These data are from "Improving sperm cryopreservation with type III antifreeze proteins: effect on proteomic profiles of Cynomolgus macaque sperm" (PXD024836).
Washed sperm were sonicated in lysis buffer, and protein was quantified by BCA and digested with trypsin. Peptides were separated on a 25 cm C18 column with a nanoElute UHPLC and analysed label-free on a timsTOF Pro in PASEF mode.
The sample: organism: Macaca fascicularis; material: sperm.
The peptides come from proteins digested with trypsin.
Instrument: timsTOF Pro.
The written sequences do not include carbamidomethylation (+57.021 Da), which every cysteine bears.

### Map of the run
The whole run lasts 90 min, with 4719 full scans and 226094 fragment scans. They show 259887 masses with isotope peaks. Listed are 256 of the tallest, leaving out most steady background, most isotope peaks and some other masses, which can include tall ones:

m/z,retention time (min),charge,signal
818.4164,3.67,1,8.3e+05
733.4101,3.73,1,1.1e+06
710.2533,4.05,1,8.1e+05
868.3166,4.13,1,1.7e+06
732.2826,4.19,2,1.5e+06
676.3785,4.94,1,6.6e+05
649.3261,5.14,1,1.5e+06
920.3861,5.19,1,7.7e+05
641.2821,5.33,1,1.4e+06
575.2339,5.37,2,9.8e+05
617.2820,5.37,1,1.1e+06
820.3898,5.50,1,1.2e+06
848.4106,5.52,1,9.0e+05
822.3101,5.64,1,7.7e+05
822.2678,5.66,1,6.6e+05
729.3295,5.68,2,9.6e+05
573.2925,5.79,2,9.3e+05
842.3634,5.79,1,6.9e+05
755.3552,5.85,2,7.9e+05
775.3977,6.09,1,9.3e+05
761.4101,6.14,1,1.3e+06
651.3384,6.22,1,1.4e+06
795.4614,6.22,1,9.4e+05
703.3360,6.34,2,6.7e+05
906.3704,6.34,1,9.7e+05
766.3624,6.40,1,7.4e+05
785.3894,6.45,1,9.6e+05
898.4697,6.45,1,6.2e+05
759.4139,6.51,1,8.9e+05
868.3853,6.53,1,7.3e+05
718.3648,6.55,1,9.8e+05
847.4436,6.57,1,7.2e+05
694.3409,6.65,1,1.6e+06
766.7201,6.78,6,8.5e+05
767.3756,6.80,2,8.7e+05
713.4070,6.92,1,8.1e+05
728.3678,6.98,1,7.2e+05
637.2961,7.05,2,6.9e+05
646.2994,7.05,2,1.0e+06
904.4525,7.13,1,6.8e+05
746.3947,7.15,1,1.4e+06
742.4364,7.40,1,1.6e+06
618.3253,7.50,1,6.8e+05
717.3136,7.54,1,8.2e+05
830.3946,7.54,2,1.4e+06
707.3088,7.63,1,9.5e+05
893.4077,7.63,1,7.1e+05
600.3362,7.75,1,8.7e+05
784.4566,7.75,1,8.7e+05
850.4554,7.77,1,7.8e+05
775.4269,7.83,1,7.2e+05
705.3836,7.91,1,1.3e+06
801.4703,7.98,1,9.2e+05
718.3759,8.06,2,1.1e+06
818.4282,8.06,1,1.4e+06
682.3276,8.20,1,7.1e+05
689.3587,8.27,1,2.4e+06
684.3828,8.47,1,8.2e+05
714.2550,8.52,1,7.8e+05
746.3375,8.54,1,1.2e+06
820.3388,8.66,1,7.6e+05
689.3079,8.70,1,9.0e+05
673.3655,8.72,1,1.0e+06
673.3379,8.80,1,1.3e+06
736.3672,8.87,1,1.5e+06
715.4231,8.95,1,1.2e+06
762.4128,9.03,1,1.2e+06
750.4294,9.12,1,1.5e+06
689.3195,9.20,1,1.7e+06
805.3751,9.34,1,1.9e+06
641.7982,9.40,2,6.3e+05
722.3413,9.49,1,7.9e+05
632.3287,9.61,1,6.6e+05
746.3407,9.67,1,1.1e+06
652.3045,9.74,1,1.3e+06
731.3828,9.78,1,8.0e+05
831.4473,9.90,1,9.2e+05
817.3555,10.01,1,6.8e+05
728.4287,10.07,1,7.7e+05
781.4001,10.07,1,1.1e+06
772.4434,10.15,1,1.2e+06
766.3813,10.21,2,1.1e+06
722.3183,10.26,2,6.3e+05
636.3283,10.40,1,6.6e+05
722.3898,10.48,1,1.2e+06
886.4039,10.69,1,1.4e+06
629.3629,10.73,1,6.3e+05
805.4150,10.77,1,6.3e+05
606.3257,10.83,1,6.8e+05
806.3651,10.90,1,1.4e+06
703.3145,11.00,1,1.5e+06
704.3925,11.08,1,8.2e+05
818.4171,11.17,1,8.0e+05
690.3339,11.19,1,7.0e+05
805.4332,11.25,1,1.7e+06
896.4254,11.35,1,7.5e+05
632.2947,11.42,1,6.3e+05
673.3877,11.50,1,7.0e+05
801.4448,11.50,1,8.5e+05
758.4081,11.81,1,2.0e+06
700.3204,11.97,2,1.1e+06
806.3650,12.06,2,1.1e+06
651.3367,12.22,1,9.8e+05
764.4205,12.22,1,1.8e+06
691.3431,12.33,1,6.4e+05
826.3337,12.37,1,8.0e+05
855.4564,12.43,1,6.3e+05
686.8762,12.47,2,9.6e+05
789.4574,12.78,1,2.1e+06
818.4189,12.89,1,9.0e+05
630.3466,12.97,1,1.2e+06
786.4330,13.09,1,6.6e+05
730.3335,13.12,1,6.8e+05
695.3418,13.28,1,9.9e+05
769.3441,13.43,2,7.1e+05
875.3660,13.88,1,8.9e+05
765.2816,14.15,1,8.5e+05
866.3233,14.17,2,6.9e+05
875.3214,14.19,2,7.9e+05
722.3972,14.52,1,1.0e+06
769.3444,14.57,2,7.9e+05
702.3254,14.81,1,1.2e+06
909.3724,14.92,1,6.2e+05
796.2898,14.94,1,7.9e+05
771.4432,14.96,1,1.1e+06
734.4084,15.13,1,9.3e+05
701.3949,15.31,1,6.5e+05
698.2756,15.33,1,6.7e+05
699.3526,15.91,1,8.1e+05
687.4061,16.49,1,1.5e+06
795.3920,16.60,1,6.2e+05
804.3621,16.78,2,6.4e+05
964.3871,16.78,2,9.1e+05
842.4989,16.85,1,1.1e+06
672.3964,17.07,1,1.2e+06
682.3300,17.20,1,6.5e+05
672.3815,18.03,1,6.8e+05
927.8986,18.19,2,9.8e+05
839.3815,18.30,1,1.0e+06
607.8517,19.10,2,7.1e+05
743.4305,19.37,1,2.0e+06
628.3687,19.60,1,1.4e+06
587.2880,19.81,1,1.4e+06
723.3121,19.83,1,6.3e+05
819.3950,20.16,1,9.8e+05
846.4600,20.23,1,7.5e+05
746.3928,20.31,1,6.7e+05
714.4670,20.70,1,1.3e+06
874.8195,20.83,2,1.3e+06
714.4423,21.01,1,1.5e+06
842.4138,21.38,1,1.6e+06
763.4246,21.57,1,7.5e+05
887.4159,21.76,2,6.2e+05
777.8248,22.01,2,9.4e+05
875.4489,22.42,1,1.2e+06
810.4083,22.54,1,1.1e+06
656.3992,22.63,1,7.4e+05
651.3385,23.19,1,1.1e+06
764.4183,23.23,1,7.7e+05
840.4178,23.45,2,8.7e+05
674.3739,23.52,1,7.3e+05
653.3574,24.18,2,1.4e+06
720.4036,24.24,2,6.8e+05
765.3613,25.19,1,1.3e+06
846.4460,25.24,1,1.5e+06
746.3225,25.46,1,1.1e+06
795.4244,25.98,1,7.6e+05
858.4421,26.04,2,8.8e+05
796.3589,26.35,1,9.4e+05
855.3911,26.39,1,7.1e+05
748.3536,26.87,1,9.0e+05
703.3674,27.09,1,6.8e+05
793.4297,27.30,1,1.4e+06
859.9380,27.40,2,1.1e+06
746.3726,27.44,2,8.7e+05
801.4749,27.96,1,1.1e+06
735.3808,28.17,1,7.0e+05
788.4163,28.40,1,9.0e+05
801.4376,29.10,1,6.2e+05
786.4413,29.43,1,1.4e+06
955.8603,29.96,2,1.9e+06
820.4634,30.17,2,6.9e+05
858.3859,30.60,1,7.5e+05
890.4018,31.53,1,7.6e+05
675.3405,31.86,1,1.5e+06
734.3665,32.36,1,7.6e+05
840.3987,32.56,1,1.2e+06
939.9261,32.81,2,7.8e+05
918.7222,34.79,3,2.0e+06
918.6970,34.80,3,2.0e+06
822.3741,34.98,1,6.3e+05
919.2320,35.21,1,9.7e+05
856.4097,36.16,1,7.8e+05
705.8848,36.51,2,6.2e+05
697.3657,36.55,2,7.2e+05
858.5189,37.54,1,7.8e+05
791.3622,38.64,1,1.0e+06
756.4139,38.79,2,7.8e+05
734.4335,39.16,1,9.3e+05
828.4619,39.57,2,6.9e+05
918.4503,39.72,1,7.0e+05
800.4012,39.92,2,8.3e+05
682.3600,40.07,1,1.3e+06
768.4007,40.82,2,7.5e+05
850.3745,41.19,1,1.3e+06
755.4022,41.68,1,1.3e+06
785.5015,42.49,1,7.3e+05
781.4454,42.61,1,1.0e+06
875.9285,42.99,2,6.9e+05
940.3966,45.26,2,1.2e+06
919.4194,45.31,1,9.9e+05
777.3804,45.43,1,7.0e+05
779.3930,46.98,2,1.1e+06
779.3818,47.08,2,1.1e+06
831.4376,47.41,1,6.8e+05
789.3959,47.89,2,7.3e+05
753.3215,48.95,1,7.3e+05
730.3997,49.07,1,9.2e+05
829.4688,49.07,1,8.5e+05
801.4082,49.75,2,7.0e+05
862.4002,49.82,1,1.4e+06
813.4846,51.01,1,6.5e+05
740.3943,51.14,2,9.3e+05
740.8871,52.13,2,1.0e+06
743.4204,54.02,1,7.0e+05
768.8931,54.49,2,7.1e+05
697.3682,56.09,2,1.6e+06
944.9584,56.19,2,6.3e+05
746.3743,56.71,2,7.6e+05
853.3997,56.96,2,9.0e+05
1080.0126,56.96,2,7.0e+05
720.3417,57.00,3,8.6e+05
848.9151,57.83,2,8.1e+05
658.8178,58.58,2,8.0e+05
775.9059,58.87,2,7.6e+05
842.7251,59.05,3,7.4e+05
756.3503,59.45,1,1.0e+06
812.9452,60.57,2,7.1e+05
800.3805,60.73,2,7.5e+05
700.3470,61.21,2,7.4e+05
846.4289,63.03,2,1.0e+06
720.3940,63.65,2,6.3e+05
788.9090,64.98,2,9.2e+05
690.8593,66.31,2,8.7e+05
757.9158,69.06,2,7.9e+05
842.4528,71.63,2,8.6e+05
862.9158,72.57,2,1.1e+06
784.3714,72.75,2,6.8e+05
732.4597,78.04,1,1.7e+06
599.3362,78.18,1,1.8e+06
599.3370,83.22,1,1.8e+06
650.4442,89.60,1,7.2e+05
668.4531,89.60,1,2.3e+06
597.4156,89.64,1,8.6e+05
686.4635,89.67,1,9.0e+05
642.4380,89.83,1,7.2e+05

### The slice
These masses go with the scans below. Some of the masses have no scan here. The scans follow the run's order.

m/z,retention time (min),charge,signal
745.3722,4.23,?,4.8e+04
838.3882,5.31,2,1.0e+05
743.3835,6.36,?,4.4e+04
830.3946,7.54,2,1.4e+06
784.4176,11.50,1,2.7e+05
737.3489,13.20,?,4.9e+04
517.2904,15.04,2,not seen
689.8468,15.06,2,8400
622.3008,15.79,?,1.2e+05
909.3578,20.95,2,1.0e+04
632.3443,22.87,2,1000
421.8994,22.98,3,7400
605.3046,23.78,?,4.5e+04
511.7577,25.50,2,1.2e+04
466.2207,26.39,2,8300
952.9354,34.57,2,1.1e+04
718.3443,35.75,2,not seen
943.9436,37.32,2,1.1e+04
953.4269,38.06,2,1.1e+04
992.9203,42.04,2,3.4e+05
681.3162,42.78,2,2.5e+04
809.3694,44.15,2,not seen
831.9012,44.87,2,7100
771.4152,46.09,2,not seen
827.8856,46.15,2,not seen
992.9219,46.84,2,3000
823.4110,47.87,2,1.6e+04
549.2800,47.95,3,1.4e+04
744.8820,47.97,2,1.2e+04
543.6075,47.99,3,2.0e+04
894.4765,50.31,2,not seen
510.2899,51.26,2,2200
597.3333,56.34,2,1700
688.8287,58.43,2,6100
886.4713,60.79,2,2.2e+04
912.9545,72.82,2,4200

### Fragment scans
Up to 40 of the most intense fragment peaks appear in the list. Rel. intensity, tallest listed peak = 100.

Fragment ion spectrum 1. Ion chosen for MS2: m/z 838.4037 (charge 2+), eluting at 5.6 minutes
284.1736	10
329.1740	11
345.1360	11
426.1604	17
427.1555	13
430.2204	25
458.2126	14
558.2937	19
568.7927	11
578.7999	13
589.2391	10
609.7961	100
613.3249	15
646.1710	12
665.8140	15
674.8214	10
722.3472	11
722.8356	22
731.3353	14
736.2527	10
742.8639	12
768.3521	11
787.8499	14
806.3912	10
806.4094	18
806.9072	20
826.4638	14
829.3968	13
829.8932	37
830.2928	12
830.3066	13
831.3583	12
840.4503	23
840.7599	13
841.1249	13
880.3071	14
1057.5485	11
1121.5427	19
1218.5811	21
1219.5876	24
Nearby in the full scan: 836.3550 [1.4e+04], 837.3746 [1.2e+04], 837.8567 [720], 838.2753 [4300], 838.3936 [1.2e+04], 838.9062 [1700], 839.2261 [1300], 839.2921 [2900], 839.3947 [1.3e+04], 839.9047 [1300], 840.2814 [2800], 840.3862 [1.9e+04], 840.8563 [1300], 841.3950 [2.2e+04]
Peak assignments:
  284.1736 y2+ +HK
  1121.5427 y10+
  1218.5811 y11+ +P
  609.7961 y11++
  731.3353 y13++ +NE
  329.1740 b3+ +ITN
  458.2126 b4+ +E
  665.8140 y12-NH3++
  722.3472 y13-H2O++
  722.8356 y13-NH3++
  430.2204 a4+
  829.3968 p-H2O++
  829.8932 p-NH3++
  345.1360 int. TNE
  1219.5876 y11+ M+1
What it could be: {"ITNEPPTGM[+15.9949]HANLHK": "high"}

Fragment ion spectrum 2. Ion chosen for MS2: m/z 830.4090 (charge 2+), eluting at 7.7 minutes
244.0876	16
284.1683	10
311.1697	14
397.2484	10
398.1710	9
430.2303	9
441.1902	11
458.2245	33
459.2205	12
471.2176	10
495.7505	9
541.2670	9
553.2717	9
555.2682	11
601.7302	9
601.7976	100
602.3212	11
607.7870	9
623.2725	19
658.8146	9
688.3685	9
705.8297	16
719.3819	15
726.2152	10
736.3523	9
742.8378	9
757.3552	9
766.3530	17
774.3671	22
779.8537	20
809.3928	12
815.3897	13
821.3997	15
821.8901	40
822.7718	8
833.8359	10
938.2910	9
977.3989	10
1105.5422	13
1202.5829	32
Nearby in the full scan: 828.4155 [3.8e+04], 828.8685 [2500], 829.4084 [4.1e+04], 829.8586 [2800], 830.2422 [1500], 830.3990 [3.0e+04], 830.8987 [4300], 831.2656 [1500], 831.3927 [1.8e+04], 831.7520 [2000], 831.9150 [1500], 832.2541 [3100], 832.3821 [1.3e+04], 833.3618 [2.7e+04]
Against scan 1, this peptide measures about 15.99 Da lighter. Shared peaks include scan 1's b4+ and y2+. Moved by the same mass, divided by the ion's charge: that scan's y10+ to 1105.5422, y11+ to 1202.5829, y11++ to 601.7976.
Peak assignments:
  284.1683 y2+ +HK
  397.2484 y3+ +L
  719.3819 y6+ +HAN
  1105.5422 y10+
  553.2717 y10++
  1202.5829 y11+ +P
  601.7976 y11++
  458.2245 b4+
  555.2682 b5+ +P
  757.3552 b14++
  495.7505 y9-H2O++
  311.1697 b3-H2O+
  441.1902 b4-NH3+
  623.2725 b12-H2O++
  821.3997 p-H2O++
  821.8901 p-NH3++
  244.0876 int. NE
What it could be: {"ITNEPPTGMHANLHK": "high"}

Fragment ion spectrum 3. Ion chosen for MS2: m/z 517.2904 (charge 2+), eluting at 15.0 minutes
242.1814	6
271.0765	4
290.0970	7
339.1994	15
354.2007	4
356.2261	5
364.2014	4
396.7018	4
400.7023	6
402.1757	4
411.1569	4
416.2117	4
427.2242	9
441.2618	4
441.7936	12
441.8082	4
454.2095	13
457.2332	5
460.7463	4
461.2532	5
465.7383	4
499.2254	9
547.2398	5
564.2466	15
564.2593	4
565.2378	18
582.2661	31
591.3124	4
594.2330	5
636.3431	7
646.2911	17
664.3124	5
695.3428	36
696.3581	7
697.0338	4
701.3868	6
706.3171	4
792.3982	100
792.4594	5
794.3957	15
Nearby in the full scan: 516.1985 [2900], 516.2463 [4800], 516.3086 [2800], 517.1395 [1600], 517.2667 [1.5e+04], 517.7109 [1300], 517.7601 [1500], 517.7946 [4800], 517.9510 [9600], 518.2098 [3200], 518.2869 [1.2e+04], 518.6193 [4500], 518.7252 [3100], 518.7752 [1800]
Peak assignments:
  454.2095 y3+ +CFK
  582.2661 y4+ +Q
  695.3428 y5+ +I
  792.3982 y6+ +P
  396.7018 y6++
  460.7463 y7++ +K
  242.1814 b2+ +LK
  565.2378 y4-NH3+
  339.1994 int. PIQ
  402.1757 int. IQC
  499.2254 int. PIQC
  646.2911 int. PIQCF
What it could be: {"LKPIQCFK": "very high"}

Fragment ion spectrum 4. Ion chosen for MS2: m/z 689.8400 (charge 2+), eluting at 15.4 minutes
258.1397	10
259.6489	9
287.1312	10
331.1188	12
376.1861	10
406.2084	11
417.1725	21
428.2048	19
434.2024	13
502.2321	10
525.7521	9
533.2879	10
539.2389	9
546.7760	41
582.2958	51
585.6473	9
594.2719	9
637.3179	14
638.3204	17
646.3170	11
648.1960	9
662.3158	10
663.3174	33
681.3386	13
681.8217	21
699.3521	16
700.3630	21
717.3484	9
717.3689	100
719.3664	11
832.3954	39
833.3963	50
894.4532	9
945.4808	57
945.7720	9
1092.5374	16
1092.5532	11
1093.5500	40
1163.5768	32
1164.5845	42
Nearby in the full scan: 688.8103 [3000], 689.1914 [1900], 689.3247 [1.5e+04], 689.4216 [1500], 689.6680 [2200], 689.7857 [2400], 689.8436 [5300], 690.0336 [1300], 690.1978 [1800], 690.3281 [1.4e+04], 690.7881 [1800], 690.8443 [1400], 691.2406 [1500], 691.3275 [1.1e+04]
Peak assignments:
  533.2879 y4+
  717.3689 y6+ +PS
  832.3954 y7+ +D
  945.4808 y8+ +L
  1092.5532 y9+ +F
  546.7760 y9++
  1163.5768 y10+ +A
  582.2958 y10++
  646.3170 y11++ +Q
  287.1312 b3+ +SQA
  434.2024 b4+ +F
  662.3158 b6+ +LD
  258.1397 y2-H2O+
  699.3521 y6-H2O+
  637.3179 y11-H2O++
  417.1725 b4-NH3+
  681.3386 p-NH3++
  376.1861 int. FLD
  1164.5845 y10+ M+1
What it could be: {"SQAFLDPSKEEK": "very high"}

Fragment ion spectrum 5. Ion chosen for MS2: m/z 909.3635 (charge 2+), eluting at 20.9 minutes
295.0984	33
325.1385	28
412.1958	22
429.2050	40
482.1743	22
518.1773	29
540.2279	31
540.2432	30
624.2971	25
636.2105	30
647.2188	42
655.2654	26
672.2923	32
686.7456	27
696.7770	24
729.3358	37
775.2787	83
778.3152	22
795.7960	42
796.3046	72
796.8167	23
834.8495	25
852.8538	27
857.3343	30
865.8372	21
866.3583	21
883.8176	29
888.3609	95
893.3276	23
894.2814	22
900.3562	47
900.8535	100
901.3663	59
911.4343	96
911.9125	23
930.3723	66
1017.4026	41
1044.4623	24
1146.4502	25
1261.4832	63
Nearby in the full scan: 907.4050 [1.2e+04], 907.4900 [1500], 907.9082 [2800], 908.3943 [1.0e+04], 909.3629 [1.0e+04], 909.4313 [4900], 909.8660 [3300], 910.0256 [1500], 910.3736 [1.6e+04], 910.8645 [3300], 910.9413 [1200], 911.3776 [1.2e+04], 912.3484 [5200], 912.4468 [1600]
Peak assignments:
  518.1773 y4+
  647.2188 y5+ +E
  775.2787 y6+ +Q
  888.3609 y7+ +L
  1017.4026 y8+ +E
  1146.4502 y9+ +E
  795.7960 y13++
  429.2050 b4+
  672.2923 b6+ +EN
  930.3723 b8+ +EE
  834.8495 b14++
  686.7456 y11-NH3++
  540.2432 b5-H2O+
  655.2654 b6-NH3+
  900.3562 p-H2O++
  900.8535 p-NH3++
  796.3046 y13++ M+1
What it could be: {"NLNSENEELQEHCAM": "very high"}

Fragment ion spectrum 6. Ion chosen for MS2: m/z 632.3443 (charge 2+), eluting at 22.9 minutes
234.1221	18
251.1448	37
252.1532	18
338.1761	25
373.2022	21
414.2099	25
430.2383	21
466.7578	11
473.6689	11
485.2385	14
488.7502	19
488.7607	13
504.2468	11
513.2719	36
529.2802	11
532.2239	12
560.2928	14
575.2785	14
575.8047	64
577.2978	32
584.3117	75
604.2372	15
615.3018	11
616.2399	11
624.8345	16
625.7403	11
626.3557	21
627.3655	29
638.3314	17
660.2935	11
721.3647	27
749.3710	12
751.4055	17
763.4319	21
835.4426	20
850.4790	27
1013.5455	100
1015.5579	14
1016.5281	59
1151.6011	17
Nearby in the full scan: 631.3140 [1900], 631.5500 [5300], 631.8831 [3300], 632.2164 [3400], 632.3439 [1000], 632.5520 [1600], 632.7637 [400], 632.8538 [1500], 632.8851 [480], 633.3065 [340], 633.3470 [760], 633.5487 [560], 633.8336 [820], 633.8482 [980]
Peak assignments:
  430.2383 y3+ +PWK
  638.3314 y5+ +HA
  751.4055 y6+ +I
  850.4790 y7+ +V
  1013.5455 y8+ +Y
  575.8047 y9++ +H
  251.1448 b2+ +IH
  414.2099 b3+ +Y
  513.2719 b4+ +V
  626.3557 b5+ +I
  373.2022 b6-H2O++
What it could be: {"IHYVIHAPWK": "very high"}

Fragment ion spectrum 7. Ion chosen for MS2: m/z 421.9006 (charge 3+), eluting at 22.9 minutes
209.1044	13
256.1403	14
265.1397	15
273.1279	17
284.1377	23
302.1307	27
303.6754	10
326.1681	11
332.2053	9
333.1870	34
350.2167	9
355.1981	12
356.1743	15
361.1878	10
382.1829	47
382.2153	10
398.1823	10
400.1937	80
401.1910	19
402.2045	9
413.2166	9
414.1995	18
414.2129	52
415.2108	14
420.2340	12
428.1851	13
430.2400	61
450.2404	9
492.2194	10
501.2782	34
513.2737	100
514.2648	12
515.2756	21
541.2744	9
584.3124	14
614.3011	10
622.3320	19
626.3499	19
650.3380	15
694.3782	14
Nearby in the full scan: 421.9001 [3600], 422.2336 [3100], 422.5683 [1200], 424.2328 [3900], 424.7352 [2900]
The same neutral mass as scan 6, at another charge and at about the same time. Shared peaks include scan 6's b3+, b4+, b5+ and y3+.
Peak assignments:
  333.1870 y2+ +WK
  430.2400 y3+ +P
  501.2782 y4+ +A
  414.2129 b3+ +IHY
  513.2737 b4+ +V
  626.3499 b5+ +I
  382.2153 b6++ +H
  413.2166 y3-NH3+
  350.2167 int. VIH
  400.1937 int. HYV
What it could be: {"IHYVIHAPWK": "very high"}

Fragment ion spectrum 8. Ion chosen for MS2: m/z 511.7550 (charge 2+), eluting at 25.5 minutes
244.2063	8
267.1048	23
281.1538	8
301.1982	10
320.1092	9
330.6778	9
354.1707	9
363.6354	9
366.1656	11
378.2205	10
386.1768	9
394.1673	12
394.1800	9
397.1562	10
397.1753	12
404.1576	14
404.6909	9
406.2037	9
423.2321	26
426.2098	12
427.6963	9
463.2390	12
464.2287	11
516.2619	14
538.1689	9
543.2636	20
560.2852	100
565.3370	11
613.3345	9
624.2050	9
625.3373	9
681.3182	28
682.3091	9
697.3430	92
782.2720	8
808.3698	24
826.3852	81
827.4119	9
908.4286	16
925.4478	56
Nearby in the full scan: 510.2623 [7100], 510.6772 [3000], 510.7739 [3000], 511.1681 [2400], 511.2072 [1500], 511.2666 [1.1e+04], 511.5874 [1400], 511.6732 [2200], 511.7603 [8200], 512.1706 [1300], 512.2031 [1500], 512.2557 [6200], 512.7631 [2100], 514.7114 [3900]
Peak assignments:
  423.2321 y3+ +TFR
  560.2852 y4+ +H
  697.3430 y5+ +H
  826.3852 y6+ +E
  925.4478 y7+ +V
  406.2037 y3-NH3+
  543.2636 y4-NH3+
  808.3698 y6-H2O+
  404.6909 y6-H2O++
  908.4286 y7-NH3+
  267.1048 int. EH
  386.1768 int. HTF
What it could be: {"PVEHHTFR": "very high"}

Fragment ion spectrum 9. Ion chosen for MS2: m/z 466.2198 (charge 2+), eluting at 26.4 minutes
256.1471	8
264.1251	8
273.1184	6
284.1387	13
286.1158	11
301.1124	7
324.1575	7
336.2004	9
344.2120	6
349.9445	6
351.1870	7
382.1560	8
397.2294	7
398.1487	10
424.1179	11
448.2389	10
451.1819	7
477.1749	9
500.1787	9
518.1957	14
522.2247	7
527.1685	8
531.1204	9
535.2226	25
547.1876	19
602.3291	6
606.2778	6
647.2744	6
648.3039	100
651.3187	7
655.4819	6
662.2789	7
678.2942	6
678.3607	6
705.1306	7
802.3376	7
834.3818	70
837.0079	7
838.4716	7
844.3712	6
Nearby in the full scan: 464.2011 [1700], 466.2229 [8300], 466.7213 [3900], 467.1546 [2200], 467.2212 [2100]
Peak assignments:
  535.2226 y4+
  648.3039 y5+ +L
  834.3818 y6+ +W
  284.1387 b2+ +PW
  273.1184 y2-NH3+
  518.1957 y4-NH3+
What it could be: {"PWLNMDR": "high"}

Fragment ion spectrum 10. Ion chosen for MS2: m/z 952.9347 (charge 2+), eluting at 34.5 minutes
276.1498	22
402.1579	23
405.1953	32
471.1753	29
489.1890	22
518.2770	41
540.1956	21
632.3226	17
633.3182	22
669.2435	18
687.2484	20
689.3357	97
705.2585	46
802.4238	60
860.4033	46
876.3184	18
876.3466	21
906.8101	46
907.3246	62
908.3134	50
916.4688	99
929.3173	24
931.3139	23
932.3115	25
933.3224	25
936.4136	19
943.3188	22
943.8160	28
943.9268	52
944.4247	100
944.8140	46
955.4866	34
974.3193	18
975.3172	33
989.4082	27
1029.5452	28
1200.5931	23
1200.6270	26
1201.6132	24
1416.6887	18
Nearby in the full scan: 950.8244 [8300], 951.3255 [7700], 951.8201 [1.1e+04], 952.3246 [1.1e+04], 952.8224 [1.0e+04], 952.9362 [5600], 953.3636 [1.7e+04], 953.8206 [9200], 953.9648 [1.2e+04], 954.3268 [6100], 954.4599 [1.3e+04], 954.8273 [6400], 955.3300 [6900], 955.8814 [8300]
Peak assignments:
  276.1498 y2+ +EK
  405.1953 y3+ +E
  518.2770 y4+ +L
  632.3226 y5+ +N
  689.3357 y6+ +G
  802.4238 y7+ +L
  916.4688 y8+ +N
  1029.5452 y9+ +L
  1200.6270 y11+ +GN
  1416.6887 y13+ +SE
  402.1579 b5+
  489.1890 b6+ +S
  705.2585 b8+ +SE
  876.3184 b10+ +GN
  989.4082 b11+ +L
  471.1753 b6-H2O+
  687.2484 b8-H2O+
  943.9268 p-H2O++
  944.4247 p-NH3++
What it could be: {"DAAGSSSEGNLNLGNLEEK": "very high"}

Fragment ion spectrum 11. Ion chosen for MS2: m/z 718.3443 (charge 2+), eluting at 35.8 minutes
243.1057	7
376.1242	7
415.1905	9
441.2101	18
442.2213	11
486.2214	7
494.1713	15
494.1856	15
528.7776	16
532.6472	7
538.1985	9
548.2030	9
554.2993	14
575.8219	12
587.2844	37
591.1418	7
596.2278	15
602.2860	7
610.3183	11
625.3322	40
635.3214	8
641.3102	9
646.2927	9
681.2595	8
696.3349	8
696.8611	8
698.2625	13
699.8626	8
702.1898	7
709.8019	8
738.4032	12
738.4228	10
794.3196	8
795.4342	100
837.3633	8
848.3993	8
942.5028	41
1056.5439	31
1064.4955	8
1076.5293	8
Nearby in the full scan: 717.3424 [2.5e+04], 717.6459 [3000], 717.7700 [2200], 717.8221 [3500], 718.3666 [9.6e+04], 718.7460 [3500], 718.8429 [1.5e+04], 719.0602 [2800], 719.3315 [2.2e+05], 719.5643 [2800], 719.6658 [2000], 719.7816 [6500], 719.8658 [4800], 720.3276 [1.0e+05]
Peak assignments:
  441.2101 y3+ +EHR
  554.2993 y4+ +L
  625.3322 y5+ +A
  738.4228 y6+ +I
  795.4342 y7+ +G
  942.5028 y8+ +F
  1056.5439 y9+ +N
  528.7776 y9++
  610.3183 y10++ +Y
  494.1856 b4+
  698.2625 b6+ +FG
  681.2595 b6-NH3+
  794.3196 b7-NH3+
What it could be: {"DTYNFGIALEHR": "very high"}

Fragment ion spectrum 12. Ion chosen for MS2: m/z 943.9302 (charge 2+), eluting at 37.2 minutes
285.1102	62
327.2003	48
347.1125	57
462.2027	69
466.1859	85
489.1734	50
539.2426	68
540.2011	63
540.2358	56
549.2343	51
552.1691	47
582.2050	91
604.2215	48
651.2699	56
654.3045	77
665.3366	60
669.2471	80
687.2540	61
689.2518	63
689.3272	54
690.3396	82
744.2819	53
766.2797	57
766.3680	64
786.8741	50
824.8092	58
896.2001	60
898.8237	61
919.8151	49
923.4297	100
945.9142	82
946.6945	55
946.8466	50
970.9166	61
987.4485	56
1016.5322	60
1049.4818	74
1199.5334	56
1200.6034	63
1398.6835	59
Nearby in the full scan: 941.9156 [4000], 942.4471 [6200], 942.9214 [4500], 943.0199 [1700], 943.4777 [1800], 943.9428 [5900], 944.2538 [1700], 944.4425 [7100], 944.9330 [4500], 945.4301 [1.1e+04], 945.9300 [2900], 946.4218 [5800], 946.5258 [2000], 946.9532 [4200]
Peak assignments:
  1200.6034 y11+
  665.3366 y12++ +E
  1398.6835 y13+ +S[-18.0106]
  786.8741 y15++ +SS
  687.2540 b8+
  744.2819 b9+ +G
  540.2011 b7-H2O+
  669.2471 b8-H2O+
What it could be: {"DAAGSSS[-18.0106]EGNLNLGNLEEK": "very low", "DAAGSSSE[-18.0106]GNLNLGNLEEK": "very low"}
Too few site-determining ions to place the modification firmly.

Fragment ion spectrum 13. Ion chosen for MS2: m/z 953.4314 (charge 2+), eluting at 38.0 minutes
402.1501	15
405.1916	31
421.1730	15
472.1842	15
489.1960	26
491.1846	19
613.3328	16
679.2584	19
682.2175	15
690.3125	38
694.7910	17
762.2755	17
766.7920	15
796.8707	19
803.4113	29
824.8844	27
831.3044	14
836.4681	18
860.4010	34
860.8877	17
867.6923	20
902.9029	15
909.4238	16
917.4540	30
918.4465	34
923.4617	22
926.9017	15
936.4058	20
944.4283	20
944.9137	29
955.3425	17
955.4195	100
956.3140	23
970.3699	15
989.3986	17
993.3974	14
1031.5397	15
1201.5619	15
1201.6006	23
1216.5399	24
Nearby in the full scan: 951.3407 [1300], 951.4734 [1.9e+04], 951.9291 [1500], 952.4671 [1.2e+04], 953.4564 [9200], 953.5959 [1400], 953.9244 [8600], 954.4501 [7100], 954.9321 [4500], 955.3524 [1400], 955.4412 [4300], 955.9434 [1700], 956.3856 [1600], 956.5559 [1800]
Against scan 10, the neutral mass is about 0.99 Da heavier. Recurring here: that scan's b6+ and y3+. Shifted by that mass: scan 10's y7+ to 803.4113, y8+ to 917.4540, y11+ to 1201.6006.
Peak assignments:
  405.1916 y3+ +EEK
  803.4113 y7+
  917.4540 y8+ +N
  1201.6006 y11+ +GNL
  824.8844 y16++
  860.4010 y17++ +A
  489.1960 b6+
  1216.5399 b13+
  944.4283 p-H2O++
  944.9137 p-NH3++
What it could be: {"DAAGSSSEGNLNLGN[+0.9840]LEEK": "moderate"}

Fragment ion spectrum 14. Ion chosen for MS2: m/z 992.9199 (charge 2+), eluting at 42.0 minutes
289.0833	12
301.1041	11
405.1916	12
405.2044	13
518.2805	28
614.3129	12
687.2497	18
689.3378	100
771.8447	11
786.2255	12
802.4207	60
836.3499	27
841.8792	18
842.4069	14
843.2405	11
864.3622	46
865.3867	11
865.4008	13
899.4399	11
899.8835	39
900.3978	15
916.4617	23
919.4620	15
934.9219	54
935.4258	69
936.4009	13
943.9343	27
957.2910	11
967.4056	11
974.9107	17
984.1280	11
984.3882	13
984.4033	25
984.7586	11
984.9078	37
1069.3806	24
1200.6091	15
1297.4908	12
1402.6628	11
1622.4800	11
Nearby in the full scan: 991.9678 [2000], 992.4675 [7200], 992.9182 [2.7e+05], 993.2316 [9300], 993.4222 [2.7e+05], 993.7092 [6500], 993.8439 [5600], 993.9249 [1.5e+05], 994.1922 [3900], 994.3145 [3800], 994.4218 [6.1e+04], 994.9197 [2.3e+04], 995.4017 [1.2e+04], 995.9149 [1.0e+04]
Peak assignments:
  405.1916 y3+ +EEK
  518.2805 y4+ +L
  689.3378 y6+ +GN
  802.4207 y7+ +L
  916.4617 y8+ +N
  1200.6091 y11+ +GNL
  864.3622 y16++
  899.8835 y17++ +A
  1069.3806 b11+
  614.3129 y5-H2O+
  899.4399 y8-NH3+
  687.2497 b8-H3PO4+
  943.9343 p-H3PO4++
  984.4033 p-NH3++
  984.9078 p-NH3++ M+1
What it could be: {"DAAGSSS[+79.9663]EGNLNLGNLEEK": "low", "DAAGSS[+79.9663]SEGNLNLGNLEEK": "very low", "DAAGS[+79.9663]SSEGNLNLGNLEEK": "very low"}
Too few site-determining ions to place the modification firmly.

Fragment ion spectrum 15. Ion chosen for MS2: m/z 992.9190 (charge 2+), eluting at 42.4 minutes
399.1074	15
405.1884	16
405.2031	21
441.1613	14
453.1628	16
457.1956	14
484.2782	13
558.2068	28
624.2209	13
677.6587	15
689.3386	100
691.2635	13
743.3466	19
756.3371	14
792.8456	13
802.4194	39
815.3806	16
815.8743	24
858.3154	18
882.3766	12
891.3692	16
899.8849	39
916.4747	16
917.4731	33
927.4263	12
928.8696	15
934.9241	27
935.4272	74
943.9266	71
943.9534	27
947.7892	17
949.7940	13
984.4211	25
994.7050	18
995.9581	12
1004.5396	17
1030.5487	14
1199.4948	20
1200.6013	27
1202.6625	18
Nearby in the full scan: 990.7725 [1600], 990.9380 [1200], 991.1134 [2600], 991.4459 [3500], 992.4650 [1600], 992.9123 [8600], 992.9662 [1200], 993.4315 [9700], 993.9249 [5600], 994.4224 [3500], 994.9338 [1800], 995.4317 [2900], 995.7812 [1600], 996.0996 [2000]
Peak assignments:
  405.2031 y3+ +EEK
  689.3386 y6+ +GNL
  802.4194 y7+ +L
  916.4747 y8+ +N
  1200.6013 y11+ +GNL
  899.8849 y17++
  935.4272 y18++ +A
  743.3466 y14-H3PO4++
  815.3806 y16-H3PO4++
  891.3692 y17-NH3++
  558.2068 b7-H3PO4+
  858.3154 b10-H3PO4+
  943.9266 p-H3PO4++
  984.4211 p-NH3++
What it could be: {"DAAGSSS[+79.9663]EGNLNLGNLEEK": "low", "DAAGSS[+79.9663]SEGNLNLGNLEEK": "very low", "DAAGS[+79.9663]SSEGNLNLGNLEEK": "very low"}
Too few site-determining ions to place the modification firmly.

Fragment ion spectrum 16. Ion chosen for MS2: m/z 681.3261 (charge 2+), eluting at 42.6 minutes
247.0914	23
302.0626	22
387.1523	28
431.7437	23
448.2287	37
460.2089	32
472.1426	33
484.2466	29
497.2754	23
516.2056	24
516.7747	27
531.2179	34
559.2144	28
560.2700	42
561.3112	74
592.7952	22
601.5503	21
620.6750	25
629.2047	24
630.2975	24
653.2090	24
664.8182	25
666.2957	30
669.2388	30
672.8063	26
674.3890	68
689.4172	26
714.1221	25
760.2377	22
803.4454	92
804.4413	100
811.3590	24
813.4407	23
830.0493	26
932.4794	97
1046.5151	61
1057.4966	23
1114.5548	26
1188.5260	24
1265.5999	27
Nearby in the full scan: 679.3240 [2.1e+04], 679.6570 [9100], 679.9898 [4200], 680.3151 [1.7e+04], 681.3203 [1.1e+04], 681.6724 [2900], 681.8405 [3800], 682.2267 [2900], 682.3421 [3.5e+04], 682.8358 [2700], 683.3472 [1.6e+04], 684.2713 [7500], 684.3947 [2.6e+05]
Peak assignments:
  448.2287 y3+ +CLR
  561.3112 y4+ +I
  674.3890 y5+ +L
  803.4454 y6+ +E
  932.4794 y7+ +E
  1046.5151 y8+ +N
  559.2144 b5+
  531.2179 a5+
  672.8063 p-NH3++
What it could be: {"PSMNEELICLR": "very high"}

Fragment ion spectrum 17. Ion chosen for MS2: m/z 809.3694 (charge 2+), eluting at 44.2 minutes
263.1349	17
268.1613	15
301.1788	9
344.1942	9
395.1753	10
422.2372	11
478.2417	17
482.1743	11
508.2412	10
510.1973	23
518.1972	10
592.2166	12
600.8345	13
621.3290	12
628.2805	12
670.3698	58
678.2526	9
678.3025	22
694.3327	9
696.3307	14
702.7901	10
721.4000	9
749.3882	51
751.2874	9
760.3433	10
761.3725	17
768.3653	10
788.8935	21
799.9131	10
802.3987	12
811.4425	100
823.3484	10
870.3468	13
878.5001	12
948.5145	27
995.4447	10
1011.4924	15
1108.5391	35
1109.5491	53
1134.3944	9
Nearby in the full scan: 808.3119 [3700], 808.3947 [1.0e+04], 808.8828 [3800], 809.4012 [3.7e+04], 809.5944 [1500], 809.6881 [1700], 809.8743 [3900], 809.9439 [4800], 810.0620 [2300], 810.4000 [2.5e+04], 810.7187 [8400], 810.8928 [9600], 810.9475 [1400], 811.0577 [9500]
Peak assignments:
  478.2417 y4+
  749.3882 y7+ +GTI
  1011.4924 y9+ +FD
  1108.5391 y10+ +P
  678.3025 y12++ +SC
  263.1349 b2+ +VY
  510.1973 b4+ +SC
What it could be: {"VYSCPFDGTITETK": "high"}

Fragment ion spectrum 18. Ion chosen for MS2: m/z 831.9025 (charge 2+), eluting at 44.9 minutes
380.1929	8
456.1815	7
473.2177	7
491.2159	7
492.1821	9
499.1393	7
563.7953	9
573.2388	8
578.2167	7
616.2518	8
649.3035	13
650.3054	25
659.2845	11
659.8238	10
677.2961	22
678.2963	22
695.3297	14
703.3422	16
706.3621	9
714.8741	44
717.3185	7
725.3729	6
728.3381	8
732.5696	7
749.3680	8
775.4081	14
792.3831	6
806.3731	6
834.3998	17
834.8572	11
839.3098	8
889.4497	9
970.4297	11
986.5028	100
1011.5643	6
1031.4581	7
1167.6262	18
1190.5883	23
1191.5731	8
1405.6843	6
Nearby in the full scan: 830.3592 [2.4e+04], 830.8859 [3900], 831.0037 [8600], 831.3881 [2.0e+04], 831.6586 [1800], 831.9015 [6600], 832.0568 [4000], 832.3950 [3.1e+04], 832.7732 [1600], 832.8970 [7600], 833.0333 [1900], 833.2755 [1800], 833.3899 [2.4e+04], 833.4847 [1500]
Peak assignments:
  775.4081 y7+
  889.4497 y9+ +GG
  986.5028 y10+ +P
  1190.5883 y12+ +GF
  659.8238 y13++ +Q
  1405.6843 y14+ +S
  703.3422 y14++
  677.2961 b6+
  456.1815 b4-NH3+
  659.2845 b6-H2O+
  970.4297 b10-NH3+
  649.3035 a6+
What it could be: {"AWSQGFPGGVDVSEVK": "high"}

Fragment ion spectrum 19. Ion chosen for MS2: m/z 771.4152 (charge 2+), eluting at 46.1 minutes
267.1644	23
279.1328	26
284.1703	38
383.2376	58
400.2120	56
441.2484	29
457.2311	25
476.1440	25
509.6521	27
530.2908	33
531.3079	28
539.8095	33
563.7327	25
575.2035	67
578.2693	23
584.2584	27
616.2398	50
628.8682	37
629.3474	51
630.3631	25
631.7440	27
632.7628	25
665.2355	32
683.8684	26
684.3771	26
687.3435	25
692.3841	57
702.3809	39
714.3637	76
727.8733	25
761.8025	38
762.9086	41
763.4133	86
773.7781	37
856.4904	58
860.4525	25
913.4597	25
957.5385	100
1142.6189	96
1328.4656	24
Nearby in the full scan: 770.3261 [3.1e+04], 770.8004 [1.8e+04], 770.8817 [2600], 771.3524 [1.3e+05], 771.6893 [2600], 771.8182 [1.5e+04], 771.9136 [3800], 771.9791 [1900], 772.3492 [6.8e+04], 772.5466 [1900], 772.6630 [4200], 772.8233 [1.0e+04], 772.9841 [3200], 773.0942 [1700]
Peak assignments:
  284.1703 y2+ +HK
  383.2376 y3+ +V
  856.4904 y7+
  957.5385 y8+ +T
  1142.6189 y10+ +GQ
  692.3841 y12++ +QL
  400.2120 b4+
  457.2311 b5+ +G
  913.4597 b9+
  683.8684 y12-NH3++
  762.9086 p-NH3++
What it could be: {"ASQLGQTNLVFVHK": "very high"}

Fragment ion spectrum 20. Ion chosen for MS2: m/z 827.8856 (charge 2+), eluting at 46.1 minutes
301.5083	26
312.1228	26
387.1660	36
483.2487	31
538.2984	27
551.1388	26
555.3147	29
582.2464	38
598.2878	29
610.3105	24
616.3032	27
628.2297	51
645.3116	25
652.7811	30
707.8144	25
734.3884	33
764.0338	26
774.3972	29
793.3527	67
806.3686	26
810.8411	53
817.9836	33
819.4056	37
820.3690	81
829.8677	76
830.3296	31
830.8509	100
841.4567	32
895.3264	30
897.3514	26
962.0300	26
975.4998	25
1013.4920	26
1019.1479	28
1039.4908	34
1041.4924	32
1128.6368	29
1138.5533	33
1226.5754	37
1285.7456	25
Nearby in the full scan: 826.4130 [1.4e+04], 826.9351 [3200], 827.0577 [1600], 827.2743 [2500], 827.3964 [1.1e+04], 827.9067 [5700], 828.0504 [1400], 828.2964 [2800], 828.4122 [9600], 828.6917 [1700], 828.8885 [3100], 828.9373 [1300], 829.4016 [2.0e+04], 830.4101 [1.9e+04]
Peak assignments:
  793.3527 y6+
  1039.4908 y8+ +FV
  1138.5533 y9+ +V
  616.3032 b6+
  387.1660 y3-NH3+
  598.2878 b6-H2O+
What it could be: {"TNVDSVFVNFQNDR": "low"}

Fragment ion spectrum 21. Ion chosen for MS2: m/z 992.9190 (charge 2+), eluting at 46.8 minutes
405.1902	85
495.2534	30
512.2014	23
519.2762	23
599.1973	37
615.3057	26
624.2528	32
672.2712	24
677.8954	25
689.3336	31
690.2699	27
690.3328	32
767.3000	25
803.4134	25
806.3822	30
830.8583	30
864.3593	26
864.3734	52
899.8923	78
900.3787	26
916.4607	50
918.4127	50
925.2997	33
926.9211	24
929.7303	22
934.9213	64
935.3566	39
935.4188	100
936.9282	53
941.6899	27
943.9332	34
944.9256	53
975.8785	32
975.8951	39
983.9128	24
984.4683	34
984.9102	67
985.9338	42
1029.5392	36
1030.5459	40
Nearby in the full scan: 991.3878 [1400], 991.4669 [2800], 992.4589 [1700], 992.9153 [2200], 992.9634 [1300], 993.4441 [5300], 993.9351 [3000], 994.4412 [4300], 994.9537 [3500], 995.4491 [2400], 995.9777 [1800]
Peak assignments:
  405.1902 y3+ +EEK
  689.3336 y6+ +GNL
  916.4607 y8+ +NL
  1029.5392 y9+ +L
  864.3734 y16++
  899.8923 y17++ +A
  935.4188 y18++ +A
  615.3057 y5-NH3+
  943.9332 p-H3PO4++
  983.9128 p-H2O++
  1030.5459 y9+ M+1
What it could be: {"DAAGSSS[+79.9663]EGNLNLGNLEEK": "very low", "DAAGSS[+79.9663]SEGNLNLGNLEEK": "very low", "DAAGS[+79.9663]SSEGNLNLGNLEEK": "very low"}
Too few site-determining ions to place the modification firmly.

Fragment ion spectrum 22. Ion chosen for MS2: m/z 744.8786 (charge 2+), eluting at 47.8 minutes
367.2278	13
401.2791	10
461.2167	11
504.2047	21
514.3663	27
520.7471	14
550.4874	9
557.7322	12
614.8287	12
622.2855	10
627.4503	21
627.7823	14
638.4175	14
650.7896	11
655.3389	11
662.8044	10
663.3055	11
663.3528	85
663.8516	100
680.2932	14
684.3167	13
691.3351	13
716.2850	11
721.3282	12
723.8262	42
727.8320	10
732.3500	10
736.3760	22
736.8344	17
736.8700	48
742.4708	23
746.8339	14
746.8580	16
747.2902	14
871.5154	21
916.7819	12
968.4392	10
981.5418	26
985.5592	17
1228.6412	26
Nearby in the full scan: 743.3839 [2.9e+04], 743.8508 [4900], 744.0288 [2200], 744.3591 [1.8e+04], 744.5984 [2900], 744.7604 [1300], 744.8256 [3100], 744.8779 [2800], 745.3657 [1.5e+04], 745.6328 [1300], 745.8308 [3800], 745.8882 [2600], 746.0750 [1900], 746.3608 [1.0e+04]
Peak assignments:
  401.2791 y3+ +LLR
  514.3663 y4+ +L
  627.4503 y5+ +I
  742.4708 y6+ +D
  871.5154 y7+ +E
  985.5592 y8+ +N
  1228.6412 y10+ +NE
  614.8287 y10++
  663.3528 y11++ +P
  504.2047 b4+
  747.2902 b6+ +NE
  736.3760 p-NH3++
  663.8516 y11++ M+1
What it could be: {"YPNENEDILLLR": "very high"}

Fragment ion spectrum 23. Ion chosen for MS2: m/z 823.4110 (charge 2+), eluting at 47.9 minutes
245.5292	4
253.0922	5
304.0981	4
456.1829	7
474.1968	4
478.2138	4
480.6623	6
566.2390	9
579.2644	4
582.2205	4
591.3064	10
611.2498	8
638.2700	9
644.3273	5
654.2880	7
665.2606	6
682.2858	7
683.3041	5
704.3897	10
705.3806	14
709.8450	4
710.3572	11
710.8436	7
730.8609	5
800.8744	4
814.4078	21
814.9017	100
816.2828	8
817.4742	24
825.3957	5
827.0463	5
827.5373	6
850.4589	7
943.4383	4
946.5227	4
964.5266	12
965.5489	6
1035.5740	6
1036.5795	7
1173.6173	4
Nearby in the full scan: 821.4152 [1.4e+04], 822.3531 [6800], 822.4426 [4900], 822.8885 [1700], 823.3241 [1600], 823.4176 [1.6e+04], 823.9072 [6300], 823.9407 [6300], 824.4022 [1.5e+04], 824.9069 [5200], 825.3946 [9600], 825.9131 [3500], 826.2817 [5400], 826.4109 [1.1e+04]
Peak assignments:
  478.2138 y4+
  591.3064 y5+ +L
  704.3897 y6+ +L
  817.4742 y7+ +L
  964.5266 y8+ +F
  1035.5740 y9+ +A
  644.3273 y11++ +DH
  709.8450 y12++ +M
  474.1968 b4+
  611.2498 b5+ +H
  682.2858 b6+ +A
  946.5227 y8-H2O+
  456.1829 b4-H2O+
  665.2606 b6-NH3+
  814.4078 p-H2O++
  814.9017 p-NH3++
  253.0922 int. DH
  1036.5795 y9+ M+1
What it could be: {"QVMDHAFLLLSSER": "very high"}

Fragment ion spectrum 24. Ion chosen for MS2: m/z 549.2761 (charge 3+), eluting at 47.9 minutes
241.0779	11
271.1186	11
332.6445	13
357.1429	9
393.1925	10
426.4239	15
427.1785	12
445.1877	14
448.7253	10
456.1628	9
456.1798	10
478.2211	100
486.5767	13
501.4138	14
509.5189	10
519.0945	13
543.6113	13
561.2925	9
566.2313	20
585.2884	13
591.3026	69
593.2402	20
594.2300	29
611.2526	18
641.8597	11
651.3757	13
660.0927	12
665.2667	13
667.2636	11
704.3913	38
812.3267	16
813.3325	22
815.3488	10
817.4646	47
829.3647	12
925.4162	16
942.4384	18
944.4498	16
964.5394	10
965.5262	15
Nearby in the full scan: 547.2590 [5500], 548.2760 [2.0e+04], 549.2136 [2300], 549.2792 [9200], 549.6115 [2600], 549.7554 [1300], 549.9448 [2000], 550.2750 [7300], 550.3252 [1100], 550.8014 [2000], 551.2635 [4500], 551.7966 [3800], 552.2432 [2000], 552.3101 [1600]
The same neutral mass as scan 23, in a different charge state and at about the same time. Recurring here: that scan's b5+, y4+, y5+, y6+, y7+ and y8+.
Peak assignments:
  478.2211 y4+
  591.3026 y5+ +L
  704.3913 y6+ +L
  817.4646 y7+ +L
  964.5394 y8+ +F
  611.2526 b5+
  829.3647 b7+ +AF
  942.4384 b8+ +L
  456.1798 b4-H2O+
  593.2402 b5-H2O+
  594.2300 b5-NH3+
  665.2667 b6-NH3+
  332.6445 b6-H2O++
  812.3267 b7-NH3+
  925.4162 b8-NH3+
  543.6113 p-NH3+++
What it could be: {"QVMDHAFLLLSSER": "high"}

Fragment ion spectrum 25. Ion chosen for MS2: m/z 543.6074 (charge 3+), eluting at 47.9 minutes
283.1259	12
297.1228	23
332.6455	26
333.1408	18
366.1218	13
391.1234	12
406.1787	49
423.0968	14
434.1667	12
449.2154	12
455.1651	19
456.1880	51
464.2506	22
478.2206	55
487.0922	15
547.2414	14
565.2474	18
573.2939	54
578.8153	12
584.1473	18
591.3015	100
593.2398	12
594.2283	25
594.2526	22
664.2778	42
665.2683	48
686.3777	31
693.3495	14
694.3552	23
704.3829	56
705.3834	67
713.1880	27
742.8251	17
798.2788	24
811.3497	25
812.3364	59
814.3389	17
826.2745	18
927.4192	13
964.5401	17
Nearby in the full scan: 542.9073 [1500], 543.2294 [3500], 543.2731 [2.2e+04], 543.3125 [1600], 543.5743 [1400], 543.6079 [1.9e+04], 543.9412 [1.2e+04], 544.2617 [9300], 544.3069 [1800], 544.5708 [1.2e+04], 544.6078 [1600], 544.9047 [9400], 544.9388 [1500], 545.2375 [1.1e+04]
Against scan 24, the neutral mass is about 17.01 Da lighter. Recurring here: that scan's y4+, y5+, y6+ and y8+.
Peak assignments:
  478.2206 y4+
  591.3015 y5+ +L
  704.3829 y6+ +L
  964.5401 y8+ +FL
  594.2283 b5+
  665.2683 b6+ +A
  333.1408 b6++
  812.3364 b7+ +F
  573.2939 y5-H2O+
  686.3777 y6-H2O+
  455.1651 int. MDHA
What it could be: {"[-17.0265]-QVMDHAFLLLSSER": "high"}

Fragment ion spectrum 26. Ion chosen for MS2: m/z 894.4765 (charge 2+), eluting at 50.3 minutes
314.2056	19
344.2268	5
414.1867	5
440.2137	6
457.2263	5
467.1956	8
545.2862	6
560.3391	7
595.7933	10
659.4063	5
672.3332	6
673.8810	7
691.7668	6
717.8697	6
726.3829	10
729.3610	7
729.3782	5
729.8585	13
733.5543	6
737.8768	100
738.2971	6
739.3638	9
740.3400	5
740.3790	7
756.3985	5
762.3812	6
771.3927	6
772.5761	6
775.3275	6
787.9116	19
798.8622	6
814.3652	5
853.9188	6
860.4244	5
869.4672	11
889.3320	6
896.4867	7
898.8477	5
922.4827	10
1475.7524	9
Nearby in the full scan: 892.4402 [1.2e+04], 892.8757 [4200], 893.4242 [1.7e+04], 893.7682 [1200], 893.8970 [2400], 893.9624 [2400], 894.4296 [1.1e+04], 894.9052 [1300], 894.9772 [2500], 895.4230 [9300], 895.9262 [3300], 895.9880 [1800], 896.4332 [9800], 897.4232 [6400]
Peak assignments:
  560.3391 y5+
  659.4063 y6+ +V
  737.8768 y13++
  314.2056 b3+ +TIV
  729.3610 y13-NH3++
What it could be: {"TIVPQTDLNM[+15.9949]VTQLAK": "low"}

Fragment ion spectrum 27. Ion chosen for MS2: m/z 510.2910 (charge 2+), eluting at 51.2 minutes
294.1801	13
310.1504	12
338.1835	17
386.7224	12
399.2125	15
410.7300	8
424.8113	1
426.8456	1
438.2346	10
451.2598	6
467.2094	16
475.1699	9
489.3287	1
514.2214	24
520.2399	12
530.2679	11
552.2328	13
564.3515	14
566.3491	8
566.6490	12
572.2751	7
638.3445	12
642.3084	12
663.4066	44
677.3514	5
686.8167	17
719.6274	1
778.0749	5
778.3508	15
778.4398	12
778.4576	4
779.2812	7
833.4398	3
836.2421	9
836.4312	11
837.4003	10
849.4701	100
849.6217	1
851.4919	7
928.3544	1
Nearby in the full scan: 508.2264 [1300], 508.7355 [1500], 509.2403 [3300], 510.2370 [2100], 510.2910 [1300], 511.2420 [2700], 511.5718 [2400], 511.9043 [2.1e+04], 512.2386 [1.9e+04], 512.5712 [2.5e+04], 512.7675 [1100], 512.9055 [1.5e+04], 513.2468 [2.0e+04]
Peak assignments:
  338.1835 y2+ +YR
  451.2598 y3+ +L
  564.3515 y4+ +L
  663.4066 y5+ +V
  778.4398 y6+ +D
  849.4701 y7+ +A
  438.2346 b5-H2O+
What it could be: {"GIADVLLYR": "very high"}

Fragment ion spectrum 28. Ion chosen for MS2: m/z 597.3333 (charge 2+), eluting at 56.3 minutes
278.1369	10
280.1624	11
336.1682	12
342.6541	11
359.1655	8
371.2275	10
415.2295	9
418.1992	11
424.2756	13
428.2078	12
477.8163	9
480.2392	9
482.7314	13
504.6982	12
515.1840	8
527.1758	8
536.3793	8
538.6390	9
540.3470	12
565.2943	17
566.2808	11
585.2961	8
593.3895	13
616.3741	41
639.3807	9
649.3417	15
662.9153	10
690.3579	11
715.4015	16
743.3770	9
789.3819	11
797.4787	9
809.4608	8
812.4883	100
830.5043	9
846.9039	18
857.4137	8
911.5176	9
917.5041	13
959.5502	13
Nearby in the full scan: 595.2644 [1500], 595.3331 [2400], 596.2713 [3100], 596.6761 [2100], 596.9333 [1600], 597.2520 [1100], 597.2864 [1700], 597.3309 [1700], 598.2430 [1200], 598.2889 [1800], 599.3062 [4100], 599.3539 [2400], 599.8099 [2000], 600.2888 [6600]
Peak assignments:
  616.3741 y5+
  812.4883 y7+ +PV
  959.5502 y8+ +F
  789.3819 b7-H2O+
What it could be: {"FSFPVTQVLR": "low"}

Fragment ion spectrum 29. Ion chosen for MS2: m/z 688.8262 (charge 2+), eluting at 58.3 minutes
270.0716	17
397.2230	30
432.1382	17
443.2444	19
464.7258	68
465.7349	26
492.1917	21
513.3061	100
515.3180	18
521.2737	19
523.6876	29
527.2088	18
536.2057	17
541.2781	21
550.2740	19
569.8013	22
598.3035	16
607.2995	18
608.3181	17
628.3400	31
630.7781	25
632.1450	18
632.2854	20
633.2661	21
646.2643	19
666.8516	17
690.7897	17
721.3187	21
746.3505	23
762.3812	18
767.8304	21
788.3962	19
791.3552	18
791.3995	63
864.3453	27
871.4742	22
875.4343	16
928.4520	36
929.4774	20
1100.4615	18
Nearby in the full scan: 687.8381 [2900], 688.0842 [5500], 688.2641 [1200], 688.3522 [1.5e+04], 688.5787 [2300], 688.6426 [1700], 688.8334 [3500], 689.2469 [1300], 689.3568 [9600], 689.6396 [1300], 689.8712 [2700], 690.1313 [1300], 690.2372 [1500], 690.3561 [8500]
Peak assignments:
  513.3061 y4+
  628.3400 y5+ +D
  791.3995 y6+ +Y
  928.4520 y7+ +H
  464.7258 y7++
  521.2737 y8++ +I
  607.2995 y10++ +DG
  864.3453 b7+
  541.2781 y9-NH3++
  598.3035 y10-H2O++
What it could be: {"YDGIHYDPLQR": "very high"}

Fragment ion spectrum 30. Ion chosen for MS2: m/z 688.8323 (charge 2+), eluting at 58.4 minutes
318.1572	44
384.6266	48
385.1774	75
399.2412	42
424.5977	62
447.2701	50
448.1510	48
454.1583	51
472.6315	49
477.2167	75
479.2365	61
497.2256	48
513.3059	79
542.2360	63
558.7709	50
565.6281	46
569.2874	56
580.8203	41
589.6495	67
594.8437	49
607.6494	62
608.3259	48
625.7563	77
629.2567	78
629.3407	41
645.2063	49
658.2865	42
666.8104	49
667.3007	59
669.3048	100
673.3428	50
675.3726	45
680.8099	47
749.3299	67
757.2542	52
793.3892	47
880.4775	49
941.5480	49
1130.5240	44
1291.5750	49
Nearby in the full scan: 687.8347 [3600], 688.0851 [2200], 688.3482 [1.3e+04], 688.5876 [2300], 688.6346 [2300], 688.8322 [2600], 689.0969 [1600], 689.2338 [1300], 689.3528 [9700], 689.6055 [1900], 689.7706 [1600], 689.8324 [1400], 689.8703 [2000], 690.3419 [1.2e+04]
Peak assignments:
  513.3059 y4+
  749.3299 b6+
  399.2412 y3-NH3+
What it could be: {"YDGIHYDPLQR": "very low"}

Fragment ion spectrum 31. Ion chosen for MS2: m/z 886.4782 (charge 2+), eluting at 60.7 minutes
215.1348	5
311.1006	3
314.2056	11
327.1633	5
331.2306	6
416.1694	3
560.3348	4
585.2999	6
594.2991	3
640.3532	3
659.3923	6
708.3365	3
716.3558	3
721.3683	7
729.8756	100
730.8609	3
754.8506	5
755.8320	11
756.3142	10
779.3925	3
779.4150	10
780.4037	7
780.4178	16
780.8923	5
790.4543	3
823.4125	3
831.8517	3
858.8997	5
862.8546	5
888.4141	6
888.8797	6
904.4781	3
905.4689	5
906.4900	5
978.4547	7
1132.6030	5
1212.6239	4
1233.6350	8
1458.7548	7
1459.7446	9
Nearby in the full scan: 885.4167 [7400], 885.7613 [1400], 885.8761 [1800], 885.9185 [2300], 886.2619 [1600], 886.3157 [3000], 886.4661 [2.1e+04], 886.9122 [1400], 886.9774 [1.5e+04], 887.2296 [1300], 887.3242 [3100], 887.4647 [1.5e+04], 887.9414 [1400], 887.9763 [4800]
Peak assignments:
  331.2306 y3+ +LAK
  560.3348 y5+ +TQ
  659.3923 y6+ +V
  790.4543 y7+ +M
  904.4781 y8+ +N
  1132.6030 y10+ +DL
  1233.6350 y11+ +T
  1458.7548 y13+ +PQ
  729.8756 y13++
  779.4150 y14++ +V
  215.1348 b2+ +TI
  314.2056 b3+ +V
  640.3532 b6+ +PQT
  1212.6239 b11+
  721.3683 y13-NH3++
  327.1633 int. PQT
What it could be: {"TIVPQTDLNMVTQLAK": "very high"}

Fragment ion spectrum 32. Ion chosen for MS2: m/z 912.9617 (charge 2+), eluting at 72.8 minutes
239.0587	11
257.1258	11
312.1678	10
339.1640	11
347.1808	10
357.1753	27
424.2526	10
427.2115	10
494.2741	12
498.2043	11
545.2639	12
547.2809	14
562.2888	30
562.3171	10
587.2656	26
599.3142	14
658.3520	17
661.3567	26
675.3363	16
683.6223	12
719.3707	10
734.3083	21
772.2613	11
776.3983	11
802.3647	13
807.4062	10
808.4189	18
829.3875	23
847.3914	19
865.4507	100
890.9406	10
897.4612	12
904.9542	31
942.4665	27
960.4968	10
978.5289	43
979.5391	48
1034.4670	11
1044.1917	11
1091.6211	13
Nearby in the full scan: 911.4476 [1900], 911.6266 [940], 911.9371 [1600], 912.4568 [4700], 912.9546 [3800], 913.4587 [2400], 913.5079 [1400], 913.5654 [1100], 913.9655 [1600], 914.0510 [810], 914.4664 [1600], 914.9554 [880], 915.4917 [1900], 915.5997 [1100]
Peak assignments:
  562.2888 y4+
  661.3567 y5+ +V
  808.4189 y6+ +F
  865.4507 y7+ +G
  978.5289 y8+ +L
  1091.6211 y9+ +L
  776.3983 y13++
  734.3083 b7+
  847.3914 b8+ +L
  960.4968 b9+ +L
  545.2639 y4-NH3+
  357.1753 b4-H2O+
  587.2656 b6-H2O+
  829.3875 b8-H2O+
  942.4665 b9-H2O+
  979.5391 y8+ M+1
What it could be: {"TTATTEELLGFVQTWK": "high"}

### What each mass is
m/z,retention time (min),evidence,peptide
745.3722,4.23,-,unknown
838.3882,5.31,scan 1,ITNEPPTGM[+15.9949]HANLHK
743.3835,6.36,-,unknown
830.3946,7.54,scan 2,ITNEPPTGMHANLHK
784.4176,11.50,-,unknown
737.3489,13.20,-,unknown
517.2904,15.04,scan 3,LKPIQCFK
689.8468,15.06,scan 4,SQAFLDPSKEEK
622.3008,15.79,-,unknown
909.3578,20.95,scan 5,NLNSENEELQEHCAM
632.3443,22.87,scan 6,IHYVIHAPWK
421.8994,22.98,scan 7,IHYVIHAPWK
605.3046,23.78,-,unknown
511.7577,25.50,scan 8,PVEHHTFR
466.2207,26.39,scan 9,PWLNMDR
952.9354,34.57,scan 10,DAAGSSSEGNLNLGNLEEK
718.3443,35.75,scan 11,DTYNFGIALEHR
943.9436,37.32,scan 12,DAAGSSS[-18.0106]EGNLNLGNLEEK (only a guess)
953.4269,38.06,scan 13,DAAGSSSEGNLNLGN[+0.9840]LEEK (uncertain)
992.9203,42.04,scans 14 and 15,DAAGSSS[+79.9663]EGNLNLGNLEEK (site uncertain)
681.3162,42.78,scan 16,PSMNEELICLR
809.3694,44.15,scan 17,VYSCPFDGTITETK
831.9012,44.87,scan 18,AWSQGFPGGVDVSEVK
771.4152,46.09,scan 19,ASQLGQTNLVFVHK
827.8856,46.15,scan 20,TNVDSVFVNFQNDR (uncertain)
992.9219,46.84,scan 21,DAAGSSS[+79.9663]EGNLNLGNLEEK (only a guess)
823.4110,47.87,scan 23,QVMDHAFLLLSSER
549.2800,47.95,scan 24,QVMDHAFLLLSSER
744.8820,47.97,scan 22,YPNENEDILLLR
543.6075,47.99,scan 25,[-17.0265]-QVMDHAFLLLSSER
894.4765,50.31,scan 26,TIVPQTDLNM[+15.9949]VTQLAK (uncertain)
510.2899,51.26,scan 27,GIADVLLYR
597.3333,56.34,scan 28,FSFPVTQVLR (uncertain)
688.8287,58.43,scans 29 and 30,YDGIHYDPLQR
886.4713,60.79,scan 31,TIVPQTDLNMVTQLAK
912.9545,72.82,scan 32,TTATTEELLGFVQTWK